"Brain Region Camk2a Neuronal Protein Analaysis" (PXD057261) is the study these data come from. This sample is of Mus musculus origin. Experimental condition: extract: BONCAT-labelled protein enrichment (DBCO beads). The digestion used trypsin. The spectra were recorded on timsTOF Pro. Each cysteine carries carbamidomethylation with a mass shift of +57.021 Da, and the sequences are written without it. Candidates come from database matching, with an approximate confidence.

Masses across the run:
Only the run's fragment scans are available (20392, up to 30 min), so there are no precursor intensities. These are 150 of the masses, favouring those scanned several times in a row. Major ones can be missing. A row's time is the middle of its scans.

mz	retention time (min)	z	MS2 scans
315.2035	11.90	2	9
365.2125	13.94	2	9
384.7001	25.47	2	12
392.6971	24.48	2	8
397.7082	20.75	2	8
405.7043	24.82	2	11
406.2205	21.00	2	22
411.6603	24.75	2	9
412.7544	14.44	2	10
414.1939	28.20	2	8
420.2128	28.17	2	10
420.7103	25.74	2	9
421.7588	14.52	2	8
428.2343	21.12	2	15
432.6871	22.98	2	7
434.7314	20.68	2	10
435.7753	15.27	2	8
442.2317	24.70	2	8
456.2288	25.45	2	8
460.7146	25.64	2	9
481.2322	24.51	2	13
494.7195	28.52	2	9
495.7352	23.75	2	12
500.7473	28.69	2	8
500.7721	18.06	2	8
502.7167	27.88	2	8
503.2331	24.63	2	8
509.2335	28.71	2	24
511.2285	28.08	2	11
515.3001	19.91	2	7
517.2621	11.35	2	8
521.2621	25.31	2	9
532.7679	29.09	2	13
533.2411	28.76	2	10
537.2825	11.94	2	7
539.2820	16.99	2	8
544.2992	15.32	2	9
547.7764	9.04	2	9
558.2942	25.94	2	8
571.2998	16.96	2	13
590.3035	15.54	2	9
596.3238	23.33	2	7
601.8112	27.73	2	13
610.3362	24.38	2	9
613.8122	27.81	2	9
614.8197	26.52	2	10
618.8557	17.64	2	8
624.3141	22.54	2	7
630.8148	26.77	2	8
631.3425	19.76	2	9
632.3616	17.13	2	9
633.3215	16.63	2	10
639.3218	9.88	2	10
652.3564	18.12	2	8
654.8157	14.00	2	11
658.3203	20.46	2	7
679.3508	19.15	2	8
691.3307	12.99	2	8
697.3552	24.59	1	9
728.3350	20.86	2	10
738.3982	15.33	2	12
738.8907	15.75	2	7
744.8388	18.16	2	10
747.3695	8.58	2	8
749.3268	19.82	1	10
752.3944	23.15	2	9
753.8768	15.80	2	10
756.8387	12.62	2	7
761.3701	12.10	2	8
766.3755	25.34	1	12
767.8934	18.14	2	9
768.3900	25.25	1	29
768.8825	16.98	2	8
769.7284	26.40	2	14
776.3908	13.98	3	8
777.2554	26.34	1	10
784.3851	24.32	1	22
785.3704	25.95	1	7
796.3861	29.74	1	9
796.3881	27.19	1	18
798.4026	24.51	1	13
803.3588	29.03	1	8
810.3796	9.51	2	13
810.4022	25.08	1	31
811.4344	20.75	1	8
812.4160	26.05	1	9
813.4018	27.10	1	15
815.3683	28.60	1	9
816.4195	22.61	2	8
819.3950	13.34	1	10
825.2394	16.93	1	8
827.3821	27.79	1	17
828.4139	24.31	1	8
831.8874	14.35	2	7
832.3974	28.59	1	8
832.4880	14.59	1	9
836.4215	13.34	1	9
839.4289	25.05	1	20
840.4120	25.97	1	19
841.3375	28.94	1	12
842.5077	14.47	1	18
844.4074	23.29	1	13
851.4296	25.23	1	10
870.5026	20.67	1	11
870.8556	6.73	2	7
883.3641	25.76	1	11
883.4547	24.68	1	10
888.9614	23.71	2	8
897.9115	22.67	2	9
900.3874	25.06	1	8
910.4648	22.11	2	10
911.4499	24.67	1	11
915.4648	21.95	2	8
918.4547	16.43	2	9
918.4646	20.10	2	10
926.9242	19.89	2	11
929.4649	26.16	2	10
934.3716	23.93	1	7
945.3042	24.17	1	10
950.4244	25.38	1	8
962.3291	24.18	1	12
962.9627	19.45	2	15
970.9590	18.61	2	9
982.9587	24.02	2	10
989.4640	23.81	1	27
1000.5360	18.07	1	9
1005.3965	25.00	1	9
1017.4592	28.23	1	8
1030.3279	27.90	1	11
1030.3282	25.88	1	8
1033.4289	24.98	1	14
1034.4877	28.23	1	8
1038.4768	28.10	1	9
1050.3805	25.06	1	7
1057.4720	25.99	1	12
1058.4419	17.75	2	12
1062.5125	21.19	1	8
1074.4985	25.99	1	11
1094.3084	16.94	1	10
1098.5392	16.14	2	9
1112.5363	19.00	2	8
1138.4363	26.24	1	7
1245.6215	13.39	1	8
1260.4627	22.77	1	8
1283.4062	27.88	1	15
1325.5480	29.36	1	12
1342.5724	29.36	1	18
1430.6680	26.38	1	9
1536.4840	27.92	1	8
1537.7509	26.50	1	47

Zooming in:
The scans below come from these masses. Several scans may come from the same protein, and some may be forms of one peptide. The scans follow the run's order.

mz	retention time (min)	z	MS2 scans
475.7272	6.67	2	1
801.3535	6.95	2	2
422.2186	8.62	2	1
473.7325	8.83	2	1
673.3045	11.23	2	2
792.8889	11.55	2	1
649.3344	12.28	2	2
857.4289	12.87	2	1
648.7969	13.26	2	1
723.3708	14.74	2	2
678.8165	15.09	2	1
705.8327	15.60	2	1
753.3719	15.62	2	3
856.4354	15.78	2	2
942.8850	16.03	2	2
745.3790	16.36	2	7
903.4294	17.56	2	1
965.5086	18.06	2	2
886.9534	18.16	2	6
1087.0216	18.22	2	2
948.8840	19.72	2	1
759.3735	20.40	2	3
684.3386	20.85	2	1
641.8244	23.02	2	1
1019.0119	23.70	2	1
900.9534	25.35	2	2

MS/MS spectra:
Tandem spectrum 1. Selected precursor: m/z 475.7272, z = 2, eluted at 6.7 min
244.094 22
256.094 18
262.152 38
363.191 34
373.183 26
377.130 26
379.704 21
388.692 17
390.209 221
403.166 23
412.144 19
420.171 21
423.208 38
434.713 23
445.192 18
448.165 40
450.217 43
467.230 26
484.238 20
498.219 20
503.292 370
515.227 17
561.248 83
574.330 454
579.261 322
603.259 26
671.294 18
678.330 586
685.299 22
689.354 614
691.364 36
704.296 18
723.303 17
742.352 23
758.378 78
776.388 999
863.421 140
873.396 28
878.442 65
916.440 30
Interpreted peaks:
262.15  y2
390.21  y3
503.29  y4
574.33  y5
689.35  y6
776.39  y7
863.42  y8
377.13  b4
448.17  b5
561.25  b6
373.18  y3-NH3
758.38  y7-H2O
423.21  y8-H2O(2+)
244.09  b3-H2O
671.29  b7-H2O
420.17  a5
Proposed sequence: SSSDALQSR 0.99
Protein: Serine incorporator 5 (Serinc5, Q8BHJ6)

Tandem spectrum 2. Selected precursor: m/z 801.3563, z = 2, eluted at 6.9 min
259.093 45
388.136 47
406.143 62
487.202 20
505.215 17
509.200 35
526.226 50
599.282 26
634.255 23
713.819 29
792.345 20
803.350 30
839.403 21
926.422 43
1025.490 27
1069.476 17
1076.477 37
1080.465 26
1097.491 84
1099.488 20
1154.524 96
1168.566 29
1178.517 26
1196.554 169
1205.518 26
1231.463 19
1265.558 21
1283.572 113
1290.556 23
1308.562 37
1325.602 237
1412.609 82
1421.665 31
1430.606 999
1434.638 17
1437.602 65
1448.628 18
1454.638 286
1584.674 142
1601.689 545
Interpreted peaks:
406.14  y3
505.22  y4
634.26  y5
1076.48  y9
1205.52  y10
526.23  b5
839.40  b8
1097.49  b10
1196.55  b11
1325.60  b12
1454.64  b13
259.09  y2-H2O
388.14  y3-H2O
487.20  y4-H2O
1412.61  y12-H2O
509.20  b5-NH3
1080.47  b10-NH3
1308.56  b12-NH3
1437.60  b13-NH3
1168.57  a11
792.35  precursor-H2O(2+)
1601.69  precursor
Proposed sequence: GNPQEGKQEEVEEE 0.99
Protein: Choline transporter-like protein (Slc44a2, A0A1L1SU40)

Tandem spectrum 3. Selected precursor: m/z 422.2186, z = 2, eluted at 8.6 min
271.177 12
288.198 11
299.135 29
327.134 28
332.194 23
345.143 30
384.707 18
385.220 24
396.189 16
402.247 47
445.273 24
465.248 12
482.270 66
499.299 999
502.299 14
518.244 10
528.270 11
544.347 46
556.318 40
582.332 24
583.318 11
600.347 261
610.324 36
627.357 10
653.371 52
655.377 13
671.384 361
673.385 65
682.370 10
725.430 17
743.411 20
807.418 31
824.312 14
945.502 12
Interpreted peaks:
402.25  y3
499.30  y4
600.35  y5
671.38  y6
345.14  b4
271.18  y2-NH3
385.22  y3-NH3
482.27  y4-NH3
582.33  y5-H2O
583.32  y5-NH3
653.37  y6-H2O
384.71  y7-H2O(2+)
327.13  b4-H2O
Proposed sequence: GDATPNLR 0.99
Protein: 480-kDa ankyrinG (Ank3, W6PPR4)

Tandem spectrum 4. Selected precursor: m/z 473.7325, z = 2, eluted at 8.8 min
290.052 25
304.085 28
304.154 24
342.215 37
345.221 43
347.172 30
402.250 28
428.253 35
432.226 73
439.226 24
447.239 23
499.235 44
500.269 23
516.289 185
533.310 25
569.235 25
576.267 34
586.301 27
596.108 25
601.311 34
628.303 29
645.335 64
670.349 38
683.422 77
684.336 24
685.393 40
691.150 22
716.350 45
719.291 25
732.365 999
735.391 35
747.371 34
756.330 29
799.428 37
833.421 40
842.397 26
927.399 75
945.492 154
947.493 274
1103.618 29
Interpreted peaks:
345.22  y3
402.25  y4
516.29  y5
645.34  y6
732.37  y7
628.30  y6-NH3
Proposed sequence: DVSENGLGR 0.99
Protein: 480-kDa ankyrinG (Ank3, W6PPR4)

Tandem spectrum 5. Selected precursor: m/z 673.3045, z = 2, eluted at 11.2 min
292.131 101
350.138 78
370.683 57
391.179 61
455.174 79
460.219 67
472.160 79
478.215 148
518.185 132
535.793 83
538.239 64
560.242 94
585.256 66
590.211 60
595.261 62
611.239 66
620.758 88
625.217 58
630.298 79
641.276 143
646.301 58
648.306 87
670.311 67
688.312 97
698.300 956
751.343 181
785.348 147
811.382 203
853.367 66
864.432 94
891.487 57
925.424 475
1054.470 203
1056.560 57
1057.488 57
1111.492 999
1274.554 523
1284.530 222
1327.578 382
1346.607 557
Interpreted peaks:
391.18  y3
478.22  y4
641.28  y5
698.30  y6
811.38  y7
925.42  y8
1054.47  y9
1111.49  y10
1274.55  y11
292.13  b3
648.31  b6
518.19  b5-NH3
630.30  b6-H2O
350.14  YGE internal
Proposed sequence: AYGENIGYSEKD 0.99
Protein: Sodium/potassium-transporting ATPase subunit beta-1 (Atp1b1, P14094)

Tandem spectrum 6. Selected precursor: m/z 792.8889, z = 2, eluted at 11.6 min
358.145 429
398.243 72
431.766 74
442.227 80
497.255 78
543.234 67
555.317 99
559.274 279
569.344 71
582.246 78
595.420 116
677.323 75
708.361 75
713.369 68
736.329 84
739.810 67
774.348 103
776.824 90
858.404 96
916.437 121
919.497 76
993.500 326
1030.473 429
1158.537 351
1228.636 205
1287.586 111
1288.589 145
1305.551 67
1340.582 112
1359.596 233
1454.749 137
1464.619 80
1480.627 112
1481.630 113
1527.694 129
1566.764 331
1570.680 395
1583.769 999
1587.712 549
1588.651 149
Interpreted peaks: none made
Proposed sequence: none found

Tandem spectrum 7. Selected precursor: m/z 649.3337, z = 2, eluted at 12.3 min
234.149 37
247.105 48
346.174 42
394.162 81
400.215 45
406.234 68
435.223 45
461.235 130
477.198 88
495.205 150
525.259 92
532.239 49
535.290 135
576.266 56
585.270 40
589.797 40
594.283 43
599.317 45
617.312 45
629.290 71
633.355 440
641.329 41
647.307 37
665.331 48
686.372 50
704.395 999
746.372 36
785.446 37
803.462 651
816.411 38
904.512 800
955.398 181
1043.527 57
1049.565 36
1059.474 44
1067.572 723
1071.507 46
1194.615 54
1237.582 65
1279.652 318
Interpreted peaks:
234.15  y2
406.23  y4
633.36  y6
704.40  y7
803.46  y8
904.51  y9
1067.57  y10
394.16  b3
495.21  b4
594.28  b5
686.37  y7-H2O
785.45  y8-H2O
1049.57  y10-H2O
589.80  y11-H2O(2+)
477.20  b4-H2O
576.27  b5-H2O
647.31  b6-H2O
746.37  b7-H2O
435.22  YTVA internal
Proposed sequence: TEYTVAVQTASK 0.99
Protein: Phytanoyl-CoA hydroxylase-interacting protein-like (Phyhipl, Q8BGT8)

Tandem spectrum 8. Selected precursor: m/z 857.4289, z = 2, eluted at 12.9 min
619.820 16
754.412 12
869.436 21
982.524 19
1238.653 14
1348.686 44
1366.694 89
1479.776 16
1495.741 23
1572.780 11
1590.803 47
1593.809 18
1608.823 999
Interpreted peaks: none made
Proposed sequence: unassigned

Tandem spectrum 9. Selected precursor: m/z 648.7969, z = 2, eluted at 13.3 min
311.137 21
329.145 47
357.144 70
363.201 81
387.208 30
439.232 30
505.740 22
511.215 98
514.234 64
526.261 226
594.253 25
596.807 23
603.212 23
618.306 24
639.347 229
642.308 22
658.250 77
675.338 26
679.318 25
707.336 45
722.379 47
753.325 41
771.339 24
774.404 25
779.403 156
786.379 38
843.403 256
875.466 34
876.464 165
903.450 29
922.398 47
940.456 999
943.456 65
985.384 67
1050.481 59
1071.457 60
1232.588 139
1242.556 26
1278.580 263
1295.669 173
Interpreted peaks:
363.20  y3
526.26  y4
639.35  y5
786.38  y6
843.40  y7
940.46  y8
357.14  b4
511.22  b6
658.25  b7
771.34  b8
722.38  y6-CH4SO
779.40  y7-CH4SO
876.46  y8-CH4SO
505.74  y9-NH3(2+)
594.25  b7-CH4SO
707.34  b8-CH4SO
753.33  b8-H2O
329.15  a4
Proposed sequence: [Gln->pyro-Glu]-QTGSPGM[Oxidation]IYSTR 0.99
Protein: Voltage-gated potassium channel subunit beta-2 (Kcnab2, P62482)

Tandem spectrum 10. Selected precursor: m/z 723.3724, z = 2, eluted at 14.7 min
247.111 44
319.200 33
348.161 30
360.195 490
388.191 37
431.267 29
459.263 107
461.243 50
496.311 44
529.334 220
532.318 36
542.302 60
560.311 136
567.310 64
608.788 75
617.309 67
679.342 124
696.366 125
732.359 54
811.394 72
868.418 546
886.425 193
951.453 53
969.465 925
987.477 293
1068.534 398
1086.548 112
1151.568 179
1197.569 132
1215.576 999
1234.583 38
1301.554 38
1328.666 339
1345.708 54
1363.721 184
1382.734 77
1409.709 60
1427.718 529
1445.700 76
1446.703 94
Interpreted peaks: none made
Proposed sequence: no confident match

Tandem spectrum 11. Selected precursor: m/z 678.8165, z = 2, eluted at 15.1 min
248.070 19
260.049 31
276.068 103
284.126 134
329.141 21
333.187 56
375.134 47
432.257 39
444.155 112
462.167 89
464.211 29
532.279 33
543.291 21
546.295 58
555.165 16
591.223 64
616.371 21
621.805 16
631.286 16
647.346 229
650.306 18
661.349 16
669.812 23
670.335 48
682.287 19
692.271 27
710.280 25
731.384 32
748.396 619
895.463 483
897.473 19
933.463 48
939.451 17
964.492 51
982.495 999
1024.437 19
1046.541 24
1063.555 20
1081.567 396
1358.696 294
Interpreted peaks:
333.19  y3
432.26  y4
546.30  y5
647.35  y6
748.40  y7
895.46  y8
982.50  y9
1081.57  y10
276.07  b2
375.13  b3
462.17  b4
710.28  b6
1024.44  b9
964.49  y9-H2O
1063.56  y10-H2O
532.28  y10-H2O(2+)
444.16  b4-H2O
591.22  b5-H2O
692.27  b6-H2O
248.07  a2
682.29  a6
669.81  precursor-H2O(2+)
464.21  FTTN internal
Proposed sequence: DCVSFTTNVSAR 0.99
Protein: 480-kDa ankyrinG (Ank3, W6PPR4)

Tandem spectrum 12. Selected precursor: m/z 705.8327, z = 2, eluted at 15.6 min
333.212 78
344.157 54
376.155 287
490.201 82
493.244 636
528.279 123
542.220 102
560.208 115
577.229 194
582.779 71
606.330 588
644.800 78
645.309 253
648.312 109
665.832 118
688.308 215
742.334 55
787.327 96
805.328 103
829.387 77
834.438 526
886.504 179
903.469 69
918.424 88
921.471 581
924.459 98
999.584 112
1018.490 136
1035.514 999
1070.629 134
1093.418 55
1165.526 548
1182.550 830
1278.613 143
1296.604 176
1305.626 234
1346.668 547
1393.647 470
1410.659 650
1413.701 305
Interpreted peaks:
333.21  y3
493.24  y4
606.33  y5
834.44  y7
921.47  y8
1035.51  y9
1182.55  y10
376.16  b3
490.20  b4
577.23  b5
918.42  b8
903.47  y8-H2O
1018.49  y9-NH3
1165.53  y10-NH3
582.78  y10-H2O(2+)
1278.61  y11-NH3
560.21  b5-NH3
787.33  b7-H2O
1410.66  precursor
Proposed sequence: DLM[Oxidation]NSEVICSVK 0.99
Protein: Sorbin and SH3 domain-containing protein 2 (Sorbs2, Q3UTJ2)

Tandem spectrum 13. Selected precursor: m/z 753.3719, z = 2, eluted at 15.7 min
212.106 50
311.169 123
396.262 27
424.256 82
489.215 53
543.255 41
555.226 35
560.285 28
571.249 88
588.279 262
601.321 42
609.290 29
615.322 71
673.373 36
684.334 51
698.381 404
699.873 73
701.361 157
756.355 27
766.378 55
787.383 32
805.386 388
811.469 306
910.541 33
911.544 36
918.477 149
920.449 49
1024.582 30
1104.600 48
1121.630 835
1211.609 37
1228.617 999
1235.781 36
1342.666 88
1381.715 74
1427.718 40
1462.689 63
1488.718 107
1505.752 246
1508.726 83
Interpreted peaks:
805.39  y7
918.48  y8
1228.62  y11
1342.67  y12
489.22  b4
588.28  b5
701.36  b6
787.38  y7-H2O
1211.61  y11-NH3
571.25  b5-NH3
684.33  b6-NH3
560.29  a5
311.17  PNV internal
424.26  PNVL internal
Proposed sequence: YNPNVLP[Oxidation]VQCTGK 0.35
Protein: Sodium/potassium-transporting ATPase subunit beta-1 (Atp1b1, P14094), if the peptide is right

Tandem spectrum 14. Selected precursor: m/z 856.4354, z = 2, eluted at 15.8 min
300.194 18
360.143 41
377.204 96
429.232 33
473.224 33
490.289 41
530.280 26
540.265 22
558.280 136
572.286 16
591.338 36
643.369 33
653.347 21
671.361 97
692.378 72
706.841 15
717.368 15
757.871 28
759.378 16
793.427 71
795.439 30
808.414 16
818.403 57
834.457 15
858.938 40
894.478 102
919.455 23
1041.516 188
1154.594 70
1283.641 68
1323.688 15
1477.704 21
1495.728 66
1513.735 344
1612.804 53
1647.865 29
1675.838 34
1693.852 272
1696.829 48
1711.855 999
Interpreted peaks:
377.20  y3
490.29  y4
591.34  y5
692.38  y6
793.43  y7
894.48  y8
1041.52  y9
1154.59  y10
1283.64  y11
706.84  y12(2+)
1513.74  y13
1612.80  y14
300.19  b3
429.23  b4
558.28  b5
671.36  b6
818.40  b7
919.46  b8
1495.73  y13-H2O
540.27  b5-H2O
653.35  b6-H2O
530.28  a5
643.37  a6
360.14  TEE internal
473.22  TEEI internal
Proposed sequence: VVTEEIM[Oxidation]TTTTITEK 0.99
Protein: 480-kDa ankyrinG (Ank3, W6PPR4)

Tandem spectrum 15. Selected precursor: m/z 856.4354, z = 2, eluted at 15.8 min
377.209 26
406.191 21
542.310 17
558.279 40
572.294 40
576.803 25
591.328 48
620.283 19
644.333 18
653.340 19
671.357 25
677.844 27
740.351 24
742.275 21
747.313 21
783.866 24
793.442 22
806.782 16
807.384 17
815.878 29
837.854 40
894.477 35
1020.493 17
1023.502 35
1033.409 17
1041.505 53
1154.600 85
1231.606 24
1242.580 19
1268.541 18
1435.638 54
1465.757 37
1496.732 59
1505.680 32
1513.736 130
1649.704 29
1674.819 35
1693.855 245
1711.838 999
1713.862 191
The same precursor as scan 14 and at about the same time. Shared peaks include scan 14's b6, y3, y5, y7, y8, y9, y10 and y13.
Interpreted peaks:
377.21  y3
591.33  y5
793.44  y7
894.48  y8
1041.51  y9
1154.60  y10
1513.74  y13
558.28  b5
671.36  b6
1020.49  b9
1023.50  y9-H2O
1496.73  y13-NH3
653.34  b6-H2O
Proposed sequence: VVTEEIM[Oxidation]TTTTITEK 0.99
Protein: 480-kDa ankyrinG (Ank3, W6PPR4)

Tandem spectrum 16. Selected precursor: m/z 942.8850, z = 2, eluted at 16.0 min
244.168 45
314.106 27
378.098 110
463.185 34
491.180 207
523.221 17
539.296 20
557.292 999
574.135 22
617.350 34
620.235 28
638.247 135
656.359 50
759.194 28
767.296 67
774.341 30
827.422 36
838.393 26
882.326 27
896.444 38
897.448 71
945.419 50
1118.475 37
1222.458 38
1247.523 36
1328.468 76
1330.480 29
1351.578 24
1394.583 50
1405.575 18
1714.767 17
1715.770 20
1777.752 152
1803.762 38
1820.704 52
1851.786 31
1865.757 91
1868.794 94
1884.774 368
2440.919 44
Interpreted peaks: none made
Proposed sequence: no reliable match

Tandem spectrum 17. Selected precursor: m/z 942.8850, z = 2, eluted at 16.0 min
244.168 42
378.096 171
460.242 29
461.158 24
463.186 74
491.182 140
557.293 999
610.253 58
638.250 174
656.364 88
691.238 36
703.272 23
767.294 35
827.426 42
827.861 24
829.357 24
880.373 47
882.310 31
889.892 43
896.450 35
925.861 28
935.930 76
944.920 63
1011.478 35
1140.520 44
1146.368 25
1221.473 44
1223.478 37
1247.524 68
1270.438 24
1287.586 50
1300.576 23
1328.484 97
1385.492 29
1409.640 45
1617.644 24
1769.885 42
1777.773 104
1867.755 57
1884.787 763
Interpreted peaks: none made
Proposed sequence: no confident match

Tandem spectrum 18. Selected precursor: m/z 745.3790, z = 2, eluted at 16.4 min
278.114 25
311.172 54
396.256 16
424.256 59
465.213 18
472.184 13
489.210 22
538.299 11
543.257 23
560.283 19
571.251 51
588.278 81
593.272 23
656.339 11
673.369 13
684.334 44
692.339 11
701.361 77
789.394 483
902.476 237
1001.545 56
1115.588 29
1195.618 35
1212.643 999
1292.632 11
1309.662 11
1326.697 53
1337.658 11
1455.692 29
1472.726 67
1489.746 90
Interpreted peaks:
465.21  y4
593.27  y5
692.34  y6
789.39  y7
902.48  y8
1001.55  y9
1115.59  y10
1212.64  y11
278.11  b2
489.21  b4
588.28  b5
701.36  b6
1195.62  y11-NH3
1309.66  y12-NH3
472.18  b4-NH3
571.25  b5-NH3
684.33  b6-NH3
560.28  a5
673.37  a6
1489.75  precursor
311.17  PNV internal
424.26  PNVL internal
Proposed sequence: YNPNVLPVQCTGK 0.99
Protein: Sodium/potassium-transporting ATPase subunit beta-1 (Atp1b1, P14094)

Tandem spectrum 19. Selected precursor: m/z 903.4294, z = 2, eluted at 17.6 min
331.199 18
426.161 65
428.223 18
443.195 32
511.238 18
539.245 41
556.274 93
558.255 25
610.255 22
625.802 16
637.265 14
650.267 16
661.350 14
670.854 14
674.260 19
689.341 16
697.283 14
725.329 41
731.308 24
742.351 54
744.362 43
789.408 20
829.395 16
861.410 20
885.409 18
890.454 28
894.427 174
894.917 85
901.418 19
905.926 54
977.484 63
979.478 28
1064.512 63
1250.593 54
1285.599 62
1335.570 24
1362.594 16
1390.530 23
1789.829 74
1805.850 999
Interpreted peaks:
331.20  y3
789.41  y7
890.45  y8
977.48  y9
1064.51  y10
1250.59  y11
625.80  y11(2+)
443.20  b4
556.27  b5
742.35  b6
829.40  b7
426.16  b4-NH3
539.25  b5-NH3
725.33  b6-NH3
894.43  precursor-H2O(2+)
894.92  precursor-NH3(2+)
Proposed sequence: QNAEIWSSTEETVSPK 0.90
Protein: Sorbin and SH3 domain-containing protein 2 (Sorbs2, Q3UTJ2)

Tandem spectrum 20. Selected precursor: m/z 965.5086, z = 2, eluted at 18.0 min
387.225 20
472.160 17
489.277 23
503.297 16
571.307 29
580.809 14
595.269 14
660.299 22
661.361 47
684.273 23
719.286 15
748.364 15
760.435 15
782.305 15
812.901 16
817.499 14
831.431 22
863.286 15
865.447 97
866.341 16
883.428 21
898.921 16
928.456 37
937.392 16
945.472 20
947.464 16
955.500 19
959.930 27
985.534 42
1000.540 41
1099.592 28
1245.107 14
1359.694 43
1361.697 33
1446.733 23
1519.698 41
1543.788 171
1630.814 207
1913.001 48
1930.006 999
Interpreted peaks:
503.30  y5
661.36  y7
760.44  y8
985.53  y10
1099.59  y11
1359.69  y13
1446.73  y14
1543.79  y15
1630.81  y16
865.45  y17(2+)
387.23  b4
571.31  b6
831.43  b8
945.47  b9
928.46  b9-NH3
1930.01  precursor
Proposed sequence: TVVSPSPYNPQVASGTLGR 0.99
Protein: 480-kDa ankyrinG (Ank3, W6PPR4)

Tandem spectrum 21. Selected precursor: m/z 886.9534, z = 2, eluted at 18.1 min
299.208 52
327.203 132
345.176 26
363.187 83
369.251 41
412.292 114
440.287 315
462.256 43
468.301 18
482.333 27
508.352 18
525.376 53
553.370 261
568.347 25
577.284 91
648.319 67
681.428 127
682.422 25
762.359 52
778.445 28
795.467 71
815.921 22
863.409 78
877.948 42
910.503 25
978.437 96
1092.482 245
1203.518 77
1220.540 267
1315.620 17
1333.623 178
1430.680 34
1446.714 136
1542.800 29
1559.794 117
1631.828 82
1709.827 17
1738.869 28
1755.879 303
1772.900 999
Interpreted peaks:
363.19  y3
462.26  y4
577.28  y5
648.32  y6
762.36  y7
863.41  y8
978.44  y9
1092.48  y10
1220.54  y11
1333.62  y12
1446.71  y13
1559.79  y14
815.92  y15(2+)
327.20  b4
440.29  b5
553.37  b6
681.43  b7
795.47  b8
910.50  b9
345.18  y3-H2O
1203.52  y11-NH3
1315.62  y12-H2O
778.45  b8-NH3
299.21  a4
412.29  a5
525.38  a6
877.95  precursor-H2O(2+)
1772.90  precursor
369.25  AALL internal
Proposed sequence: AAALLLQNDTNADVESK 0.99
Protein: 480-kDa ankyrinG (Ank3, W6PPR4)

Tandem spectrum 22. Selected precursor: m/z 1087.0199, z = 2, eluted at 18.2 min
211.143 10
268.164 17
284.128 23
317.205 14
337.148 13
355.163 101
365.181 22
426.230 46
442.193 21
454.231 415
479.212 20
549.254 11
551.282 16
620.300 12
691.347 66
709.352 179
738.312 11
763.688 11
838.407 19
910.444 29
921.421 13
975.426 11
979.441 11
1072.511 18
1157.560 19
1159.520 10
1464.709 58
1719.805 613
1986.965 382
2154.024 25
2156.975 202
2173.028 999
Interpreted peaks:
1464.71  y14
1719.81  y17
1986.97  y20
284.13  b3
355.16  b4
454.23  b5
551.28  b6
709.35  b8
337.15  b4-H2O
620.30  b7-H2O
691.35  b8-H2O
2173.03  precursor
268.16  PAV internal
Proposed sequence: DAPAVPSAPPSYEEATSGEGLK 0.90
Protein: Protein lifeguard 2 (Faim2, Q8K097)

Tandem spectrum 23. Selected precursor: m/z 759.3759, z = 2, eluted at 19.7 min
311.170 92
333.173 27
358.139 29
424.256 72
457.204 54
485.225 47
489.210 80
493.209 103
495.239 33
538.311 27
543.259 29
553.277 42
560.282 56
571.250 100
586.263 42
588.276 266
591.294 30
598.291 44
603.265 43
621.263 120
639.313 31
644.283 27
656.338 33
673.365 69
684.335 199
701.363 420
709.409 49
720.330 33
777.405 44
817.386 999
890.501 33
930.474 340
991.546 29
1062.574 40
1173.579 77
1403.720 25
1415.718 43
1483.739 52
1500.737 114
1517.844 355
Relative to scan 18, the neutral mass is about 27.99 Da heavier. The peaks in common include scan 18's b4, b5 and b6. Shifted by that mass: that scan's y4 to 493.21, y5 to 621.26, y6 to 720.33, y7 to 817.39, y8 to 930.47.
Interpreted peaks:
333.17  y3
493.21  y4
621.26  y5
720.33  y6
817.39  y7
930.47  y8
489.21  b4
588.28  b5
701.36  b6
603.27  y5-H2O
358.14  b3-NH3
571.25  b5-NH3
684.34  b6-NH3
560.28  a5
673.37  a6
311.17  PNV internal
424.26  PNVL internal
Proposed sequence: YNPNVLPVQCT[Formyl]GK 0.60 or YNPNVLPVQCTGK[Formyl] 0.30
Positional isomers that this scan does not fully resolve.
Protein: Sodium/potassium-transporting ATPase subunit beta-1 (Atp1b1, P14094)

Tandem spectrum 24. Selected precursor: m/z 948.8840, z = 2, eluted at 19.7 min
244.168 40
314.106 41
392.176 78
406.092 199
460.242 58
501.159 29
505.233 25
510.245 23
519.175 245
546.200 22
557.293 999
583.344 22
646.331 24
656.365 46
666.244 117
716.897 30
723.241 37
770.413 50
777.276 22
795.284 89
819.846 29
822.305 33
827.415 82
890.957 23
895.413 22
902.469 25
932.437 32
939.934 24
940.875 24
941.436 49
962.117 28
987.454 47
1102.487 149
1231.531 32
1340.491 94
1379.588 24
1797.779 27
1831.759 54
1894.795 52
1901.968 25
Interpreted peaks:
244.17  y2
460.24  y4
557.29  y5
656.37  y6
770.41  y7
827.42  y8
987.45  y9
1102.49  y10
1231.53  y11
819.85  y14(2+)
406.09  b3
519.18  b4
666.24  b5
795.28  b6
1340.49  b11
501.16  b4-H2O
777.28  b6-H2O
505.23  IFED internal
Proposed sequence: [Formyl]-DDM[Oxidation]IFEDCGNVPSEPK 0.90
Protein: Sodium/potassium-transporting ATPase subunit beta-1 (Atp1b1, P14094)

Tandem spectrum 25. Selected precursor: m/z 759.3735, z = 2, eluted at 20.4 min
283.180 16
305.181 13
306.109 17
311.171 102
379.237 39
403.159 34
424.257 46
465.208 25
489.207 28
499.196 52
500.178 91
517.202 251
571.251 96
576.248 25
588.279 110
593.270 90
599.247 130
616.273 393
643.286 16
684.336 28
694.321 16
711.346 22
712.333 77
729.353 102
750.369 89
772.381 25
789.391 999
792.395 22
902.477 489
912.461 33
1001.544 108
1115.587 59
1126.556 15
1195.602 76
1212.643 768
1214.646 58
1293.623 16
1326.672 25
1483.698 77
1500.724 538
Against scan 18, the neutral mass is about 27.99 Da heavier. The peaks in common include that scan's y4, y5, y7, y8, y9, y10 and y11. Shifted by that mass: that scan's b2 to 306.11, b4 to 517.20, b5 to 616.27, b6 to 729.35.
Interpreted peaks:
305.18  y3
465.21  y4
593.27  y5
789.39  y7
902.48  y8
1001.54  y9
1115.59  y10
1212.64  y11
1326.67  y12
306.11  b2
403.16  b3
517.20  b4
616.27  b5
729.35  b6
576.25  y5-NH3
1195.60  y11-NH3
499.20  b4-H2O
500.18  b4-NH3
599.25  b5-NH3
711.35  b6-H2O
712.33  b6-NH3
489.21  a4
588.28  a5
750.37  precursor-H2O(2+)
311.17  PNV internal
424.26  PNVL internal
643.29  PVQCTG internal
Proposed sequence: [Formyl]-YNPNVLPVQCTGK 0.75
Protein: Sodium/potassium-transporting ATPase subunit beta-1 (Atp1b1, P14094), if the peptide is right

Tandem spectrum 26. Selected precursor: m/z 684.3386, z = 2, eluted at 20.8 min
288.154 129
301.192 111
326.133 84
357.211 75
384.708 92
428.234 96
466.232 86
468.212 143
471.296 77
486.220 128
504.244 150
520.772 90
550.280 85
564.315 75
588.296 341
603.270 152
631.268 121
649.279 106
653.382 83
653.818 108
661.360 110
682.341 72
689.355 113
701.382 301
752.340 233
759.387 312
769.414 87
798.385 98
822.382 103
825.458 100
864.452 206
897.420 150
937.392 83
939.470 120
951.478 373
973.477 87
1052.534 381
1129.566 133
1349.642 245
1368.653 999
Interpreted peaks:
301.19  y3
588.30  y6
701.38  y7
864.45  y8
951.48  y9
1052.53  y10
486.22  b5-H2O
649.28  b6-H2O
288.15  a3
Proposed sequence: DSITSYLTGEPGK 0.99
Protein: 480-kDa ankyrinG (Ank3, W6PPR4)

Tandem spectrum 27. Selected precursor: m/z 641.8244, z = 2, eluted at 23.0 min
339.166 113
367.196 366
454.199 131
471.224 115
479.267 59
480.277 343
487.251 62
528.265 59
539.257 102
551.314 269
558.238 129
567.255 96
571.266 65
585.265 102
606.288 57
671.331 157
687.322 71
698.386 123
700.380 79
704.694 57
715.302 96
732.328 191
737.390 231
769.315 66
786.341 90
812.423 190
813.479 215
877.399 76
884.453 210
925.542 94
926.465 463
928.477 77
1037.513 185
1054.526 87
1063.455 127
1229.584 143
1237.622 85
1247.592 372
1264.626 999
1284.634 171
Interpreted peaks:
367.20  y3
480.28  y4
551.31  y5
698.39  y6
812.42  y7
926.47  y8
1054.53  y9
471.22  b4
585.27  b5
732.33  b6
1037.51  y9-NH3
339.17  b3-H2O
454.20  b4-NH3
567.26  b5-H2O
715.30  b6-NH3
786.34  b7-NH3
Proposed sequence: [Formyl]-LSQNNFALGYK 0.85
Protein: Non-selective voltage-gated ion channel VDAC3 (Vdac3, Q60931)

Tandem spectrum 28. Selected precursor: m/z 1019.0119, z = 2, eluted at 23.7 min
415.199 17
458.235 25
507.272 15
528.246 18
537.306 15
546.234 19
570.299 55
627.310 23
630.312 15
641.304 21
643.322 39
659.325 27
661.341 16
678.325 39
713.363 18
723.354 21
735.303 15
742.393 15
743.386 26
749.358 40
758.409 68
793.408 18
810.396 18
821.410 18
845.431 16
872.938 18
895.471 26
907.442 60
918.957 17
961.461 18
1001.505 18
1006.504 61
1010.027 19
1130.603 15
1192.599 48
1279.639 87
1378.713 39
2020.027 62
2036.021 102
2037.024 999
Interpreted peaks:
678.33  y6
749.36  y7
907.44  y9
1006.50  y10
1192.60  y12
1279.64  y13
1378.71  y14
918.96  y19(2+)
659.33  b7
758.41  b8
845.43  b9
1130.60  b12
570.30  b6-H2O
1010.03  precursor-H2O(2+)
2037.02  precursor
Proposed sequence: ISTATNAVSSVVSAASDTVEK 0.90
Protein: 480-kDa ankyrinG (Ank3, W6PPR4)

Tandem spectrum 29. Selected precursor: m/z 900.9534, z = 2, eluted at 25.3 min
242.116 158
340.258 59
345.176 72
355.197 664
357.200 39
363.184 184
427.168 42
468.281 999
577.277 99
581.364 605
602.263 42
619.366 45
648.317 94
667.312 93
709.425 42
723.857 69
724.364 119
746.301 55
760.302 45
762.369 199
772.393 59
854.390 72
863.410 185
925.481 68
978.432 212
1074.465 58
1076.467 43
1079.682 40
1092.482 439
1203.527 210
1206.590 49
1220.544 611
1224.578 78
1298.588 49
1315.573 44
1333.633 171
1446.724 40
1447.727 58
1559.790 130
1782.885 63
Relative to scan 21, the neutral mass is about 28.00 Da heavier. The peaks in common include that scan's y7, y8, y9, y10, y11, y12, y13 and y14. Shifted by that mass: that scan's b4 to 355.20, b5 to 468.28, b6 to 581.36, b7 to 709.43.
Interpreted peaks:
363.18  y3
577.28  y5
648.32  y6
762.37  y7
863.41  y8
978.43  y9
1092.48  y10
1220.54  y11
1333.63  y12
667.31  y12(2+)
1446.72  y13
723.86  y13(2+)
1559.79  y14
242.12  b3
355.20  b4
468.28  b5
581.36  b6
709.43  b7
345.18  y3-H2O
1074.47  y10-H2O
1203.53  y11-NH3
602.26  y11-NH3(2+)
1206.59  b12-H2O
340.26  LLL internal
724.36  y13(2+) 13C
1447.73  y13 13C
Proposed sequence: [Formyl]-AAALLLQNDTNADVESK 0.85
Protein: 480-kDa ankyrinG (Ank3, W6PPR4)

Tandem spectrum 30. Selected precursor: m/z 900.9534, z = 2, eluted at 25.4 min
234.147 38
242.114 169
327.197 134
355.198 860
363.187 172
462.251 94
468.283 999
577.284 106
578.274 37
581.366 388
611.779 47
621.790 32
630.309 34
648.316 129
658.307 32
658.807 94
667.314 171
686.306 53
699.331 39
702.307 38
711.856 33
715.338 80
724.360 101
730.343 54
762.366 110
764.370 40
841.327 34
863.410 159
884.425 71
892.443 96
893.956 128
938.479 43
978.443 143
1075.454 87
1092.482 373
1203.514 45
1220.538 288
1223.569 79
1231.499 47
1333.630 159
The same precursor as scan 29 and at about the same time. Recurring here: scan 29's y6, y7, y8, y9, y10, y11, y12 and y12(2+).
Interpreted peaks:
234.15  y2
363.19  y3
462.25  y4
577.28  y5
648.32  y6
762.37  y7
863.41  y8
978.44  y9
1092.48  y10
1220.54  y11
1333.63  y12
667.31  y12(2+)
242.11  b3
355.20  b4
468.28  b5
581.37  b6
630.31  y6-H2O
1075.45  y10-NH3
1203.51  y11-NH3
658.31  y12-H2O(2+)
658.81  y12-NH3(2+)
715.34  y13-NH3(2+)
892.44  precursor-NH3(2+)
Proposed sequence: [Formyl]-AAALLLQNDTNADVESK 0.90
Protein: 480-kDa ankyrinG (Ank3, W6PPR4)

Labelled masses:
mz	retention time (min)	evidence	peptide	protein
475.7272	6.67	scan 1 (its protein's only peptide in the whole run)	SSSDALQSR	Serinc5 (rests on one peptide)
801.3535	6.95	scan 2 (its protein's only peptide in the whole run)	GNPQEGKQEEVEEE	Slc44a2 (rests on one peptide)
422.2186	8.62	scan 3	GDATPNLR	Ank3
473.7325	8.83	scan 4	DVSENGLGR	Ank3
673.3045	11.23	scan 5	AYGENIGYSEKD	Atp1b1
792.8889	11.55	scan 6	not assigned	-
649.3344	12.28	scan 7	TEYTVAVQTASK	Phyhipl
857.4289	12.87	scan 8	not assigned	-
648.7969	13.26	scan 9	[Gln->pyro-Glu]-QTGSPGM[Oxidation]IYSTR	Kcnab2
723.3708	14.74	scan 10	not assigned	-
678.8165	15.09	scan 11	DCVSFTTNVSAR	Ank3
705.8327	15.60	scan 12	DLM[Oxidation]NSEVICSVK	Sorbs2
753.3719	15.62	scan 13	YNPNVLP[Oxidation]VQCTGK (only a guess)	Atp1b1, if the peptide is right
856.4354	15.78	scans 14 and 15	VVTEEIM[Oxidation]TTTTITEK	Ank3
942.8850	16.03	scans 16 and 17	not assigned	-
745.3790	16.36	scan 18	YNPNVLPVQCTGK	Atp1b1
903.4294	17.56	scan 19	QNAEIWSSTEETVSPK	Sorbs2
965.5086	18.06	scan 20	TVVSPSPYNPQVASGTLGR	Ank3
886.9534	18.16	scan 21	AAALLLQNDTNADVESK	Ank3
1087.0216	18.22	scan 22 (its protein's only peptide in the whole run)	DAPAVPSAPPSYEEATSGEGLK	Faim2 (rests on one peptide)
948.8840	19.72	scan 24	[Formyl]-DDM[Oxidation]IFEDCGNVPSEPK	Atp1b1
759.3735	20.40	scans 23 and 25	[Formyl]-YNPNVLPVQCTGK (uncertain)	Atp1b1, if the peptide is right
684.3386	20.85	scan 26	DSITSYLTGEPGK	Ank3
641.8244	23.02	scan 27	[Formyl]-LSQNNFALGYK	Vdac3
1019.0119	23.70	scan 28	ISTATNAVSSVVSAASDTVEK	Ank3
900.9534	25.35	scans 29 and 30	[Formyl]-AAALLLQNDTNADVESK	Ank3

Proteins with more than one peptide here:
- Scans 3, 4, 11, 14, 15, 20, 21, 26, 28, 29 and 30: 8 peptides of 480-kDa ankyrinG (Ank3, W6PPR4). These scans cover residues 217-233, 817-831, 1236-1243, 1271-1282, 1582-1600, 1744-1764, 2511-2519 and 4190-4202 of its 4332 residues.
- Scans 5, 18, 23 and 24: 3 peptides of Sodium/potassium-transporting ATPase subunit beta-1 (Atp1b1, P14094). These scans cover residues 119-134, 205-217 and 279-290 of its 304 residues. Scans 13 and 25 may belong here too.
- Scans 12 and 19: 2 peptides of Sorbin and SH3 domain-containing protein 2 (Sorbs2, Q3UTJ2). These scans cover residues 443-458 and 543-554 of its 1180 residues.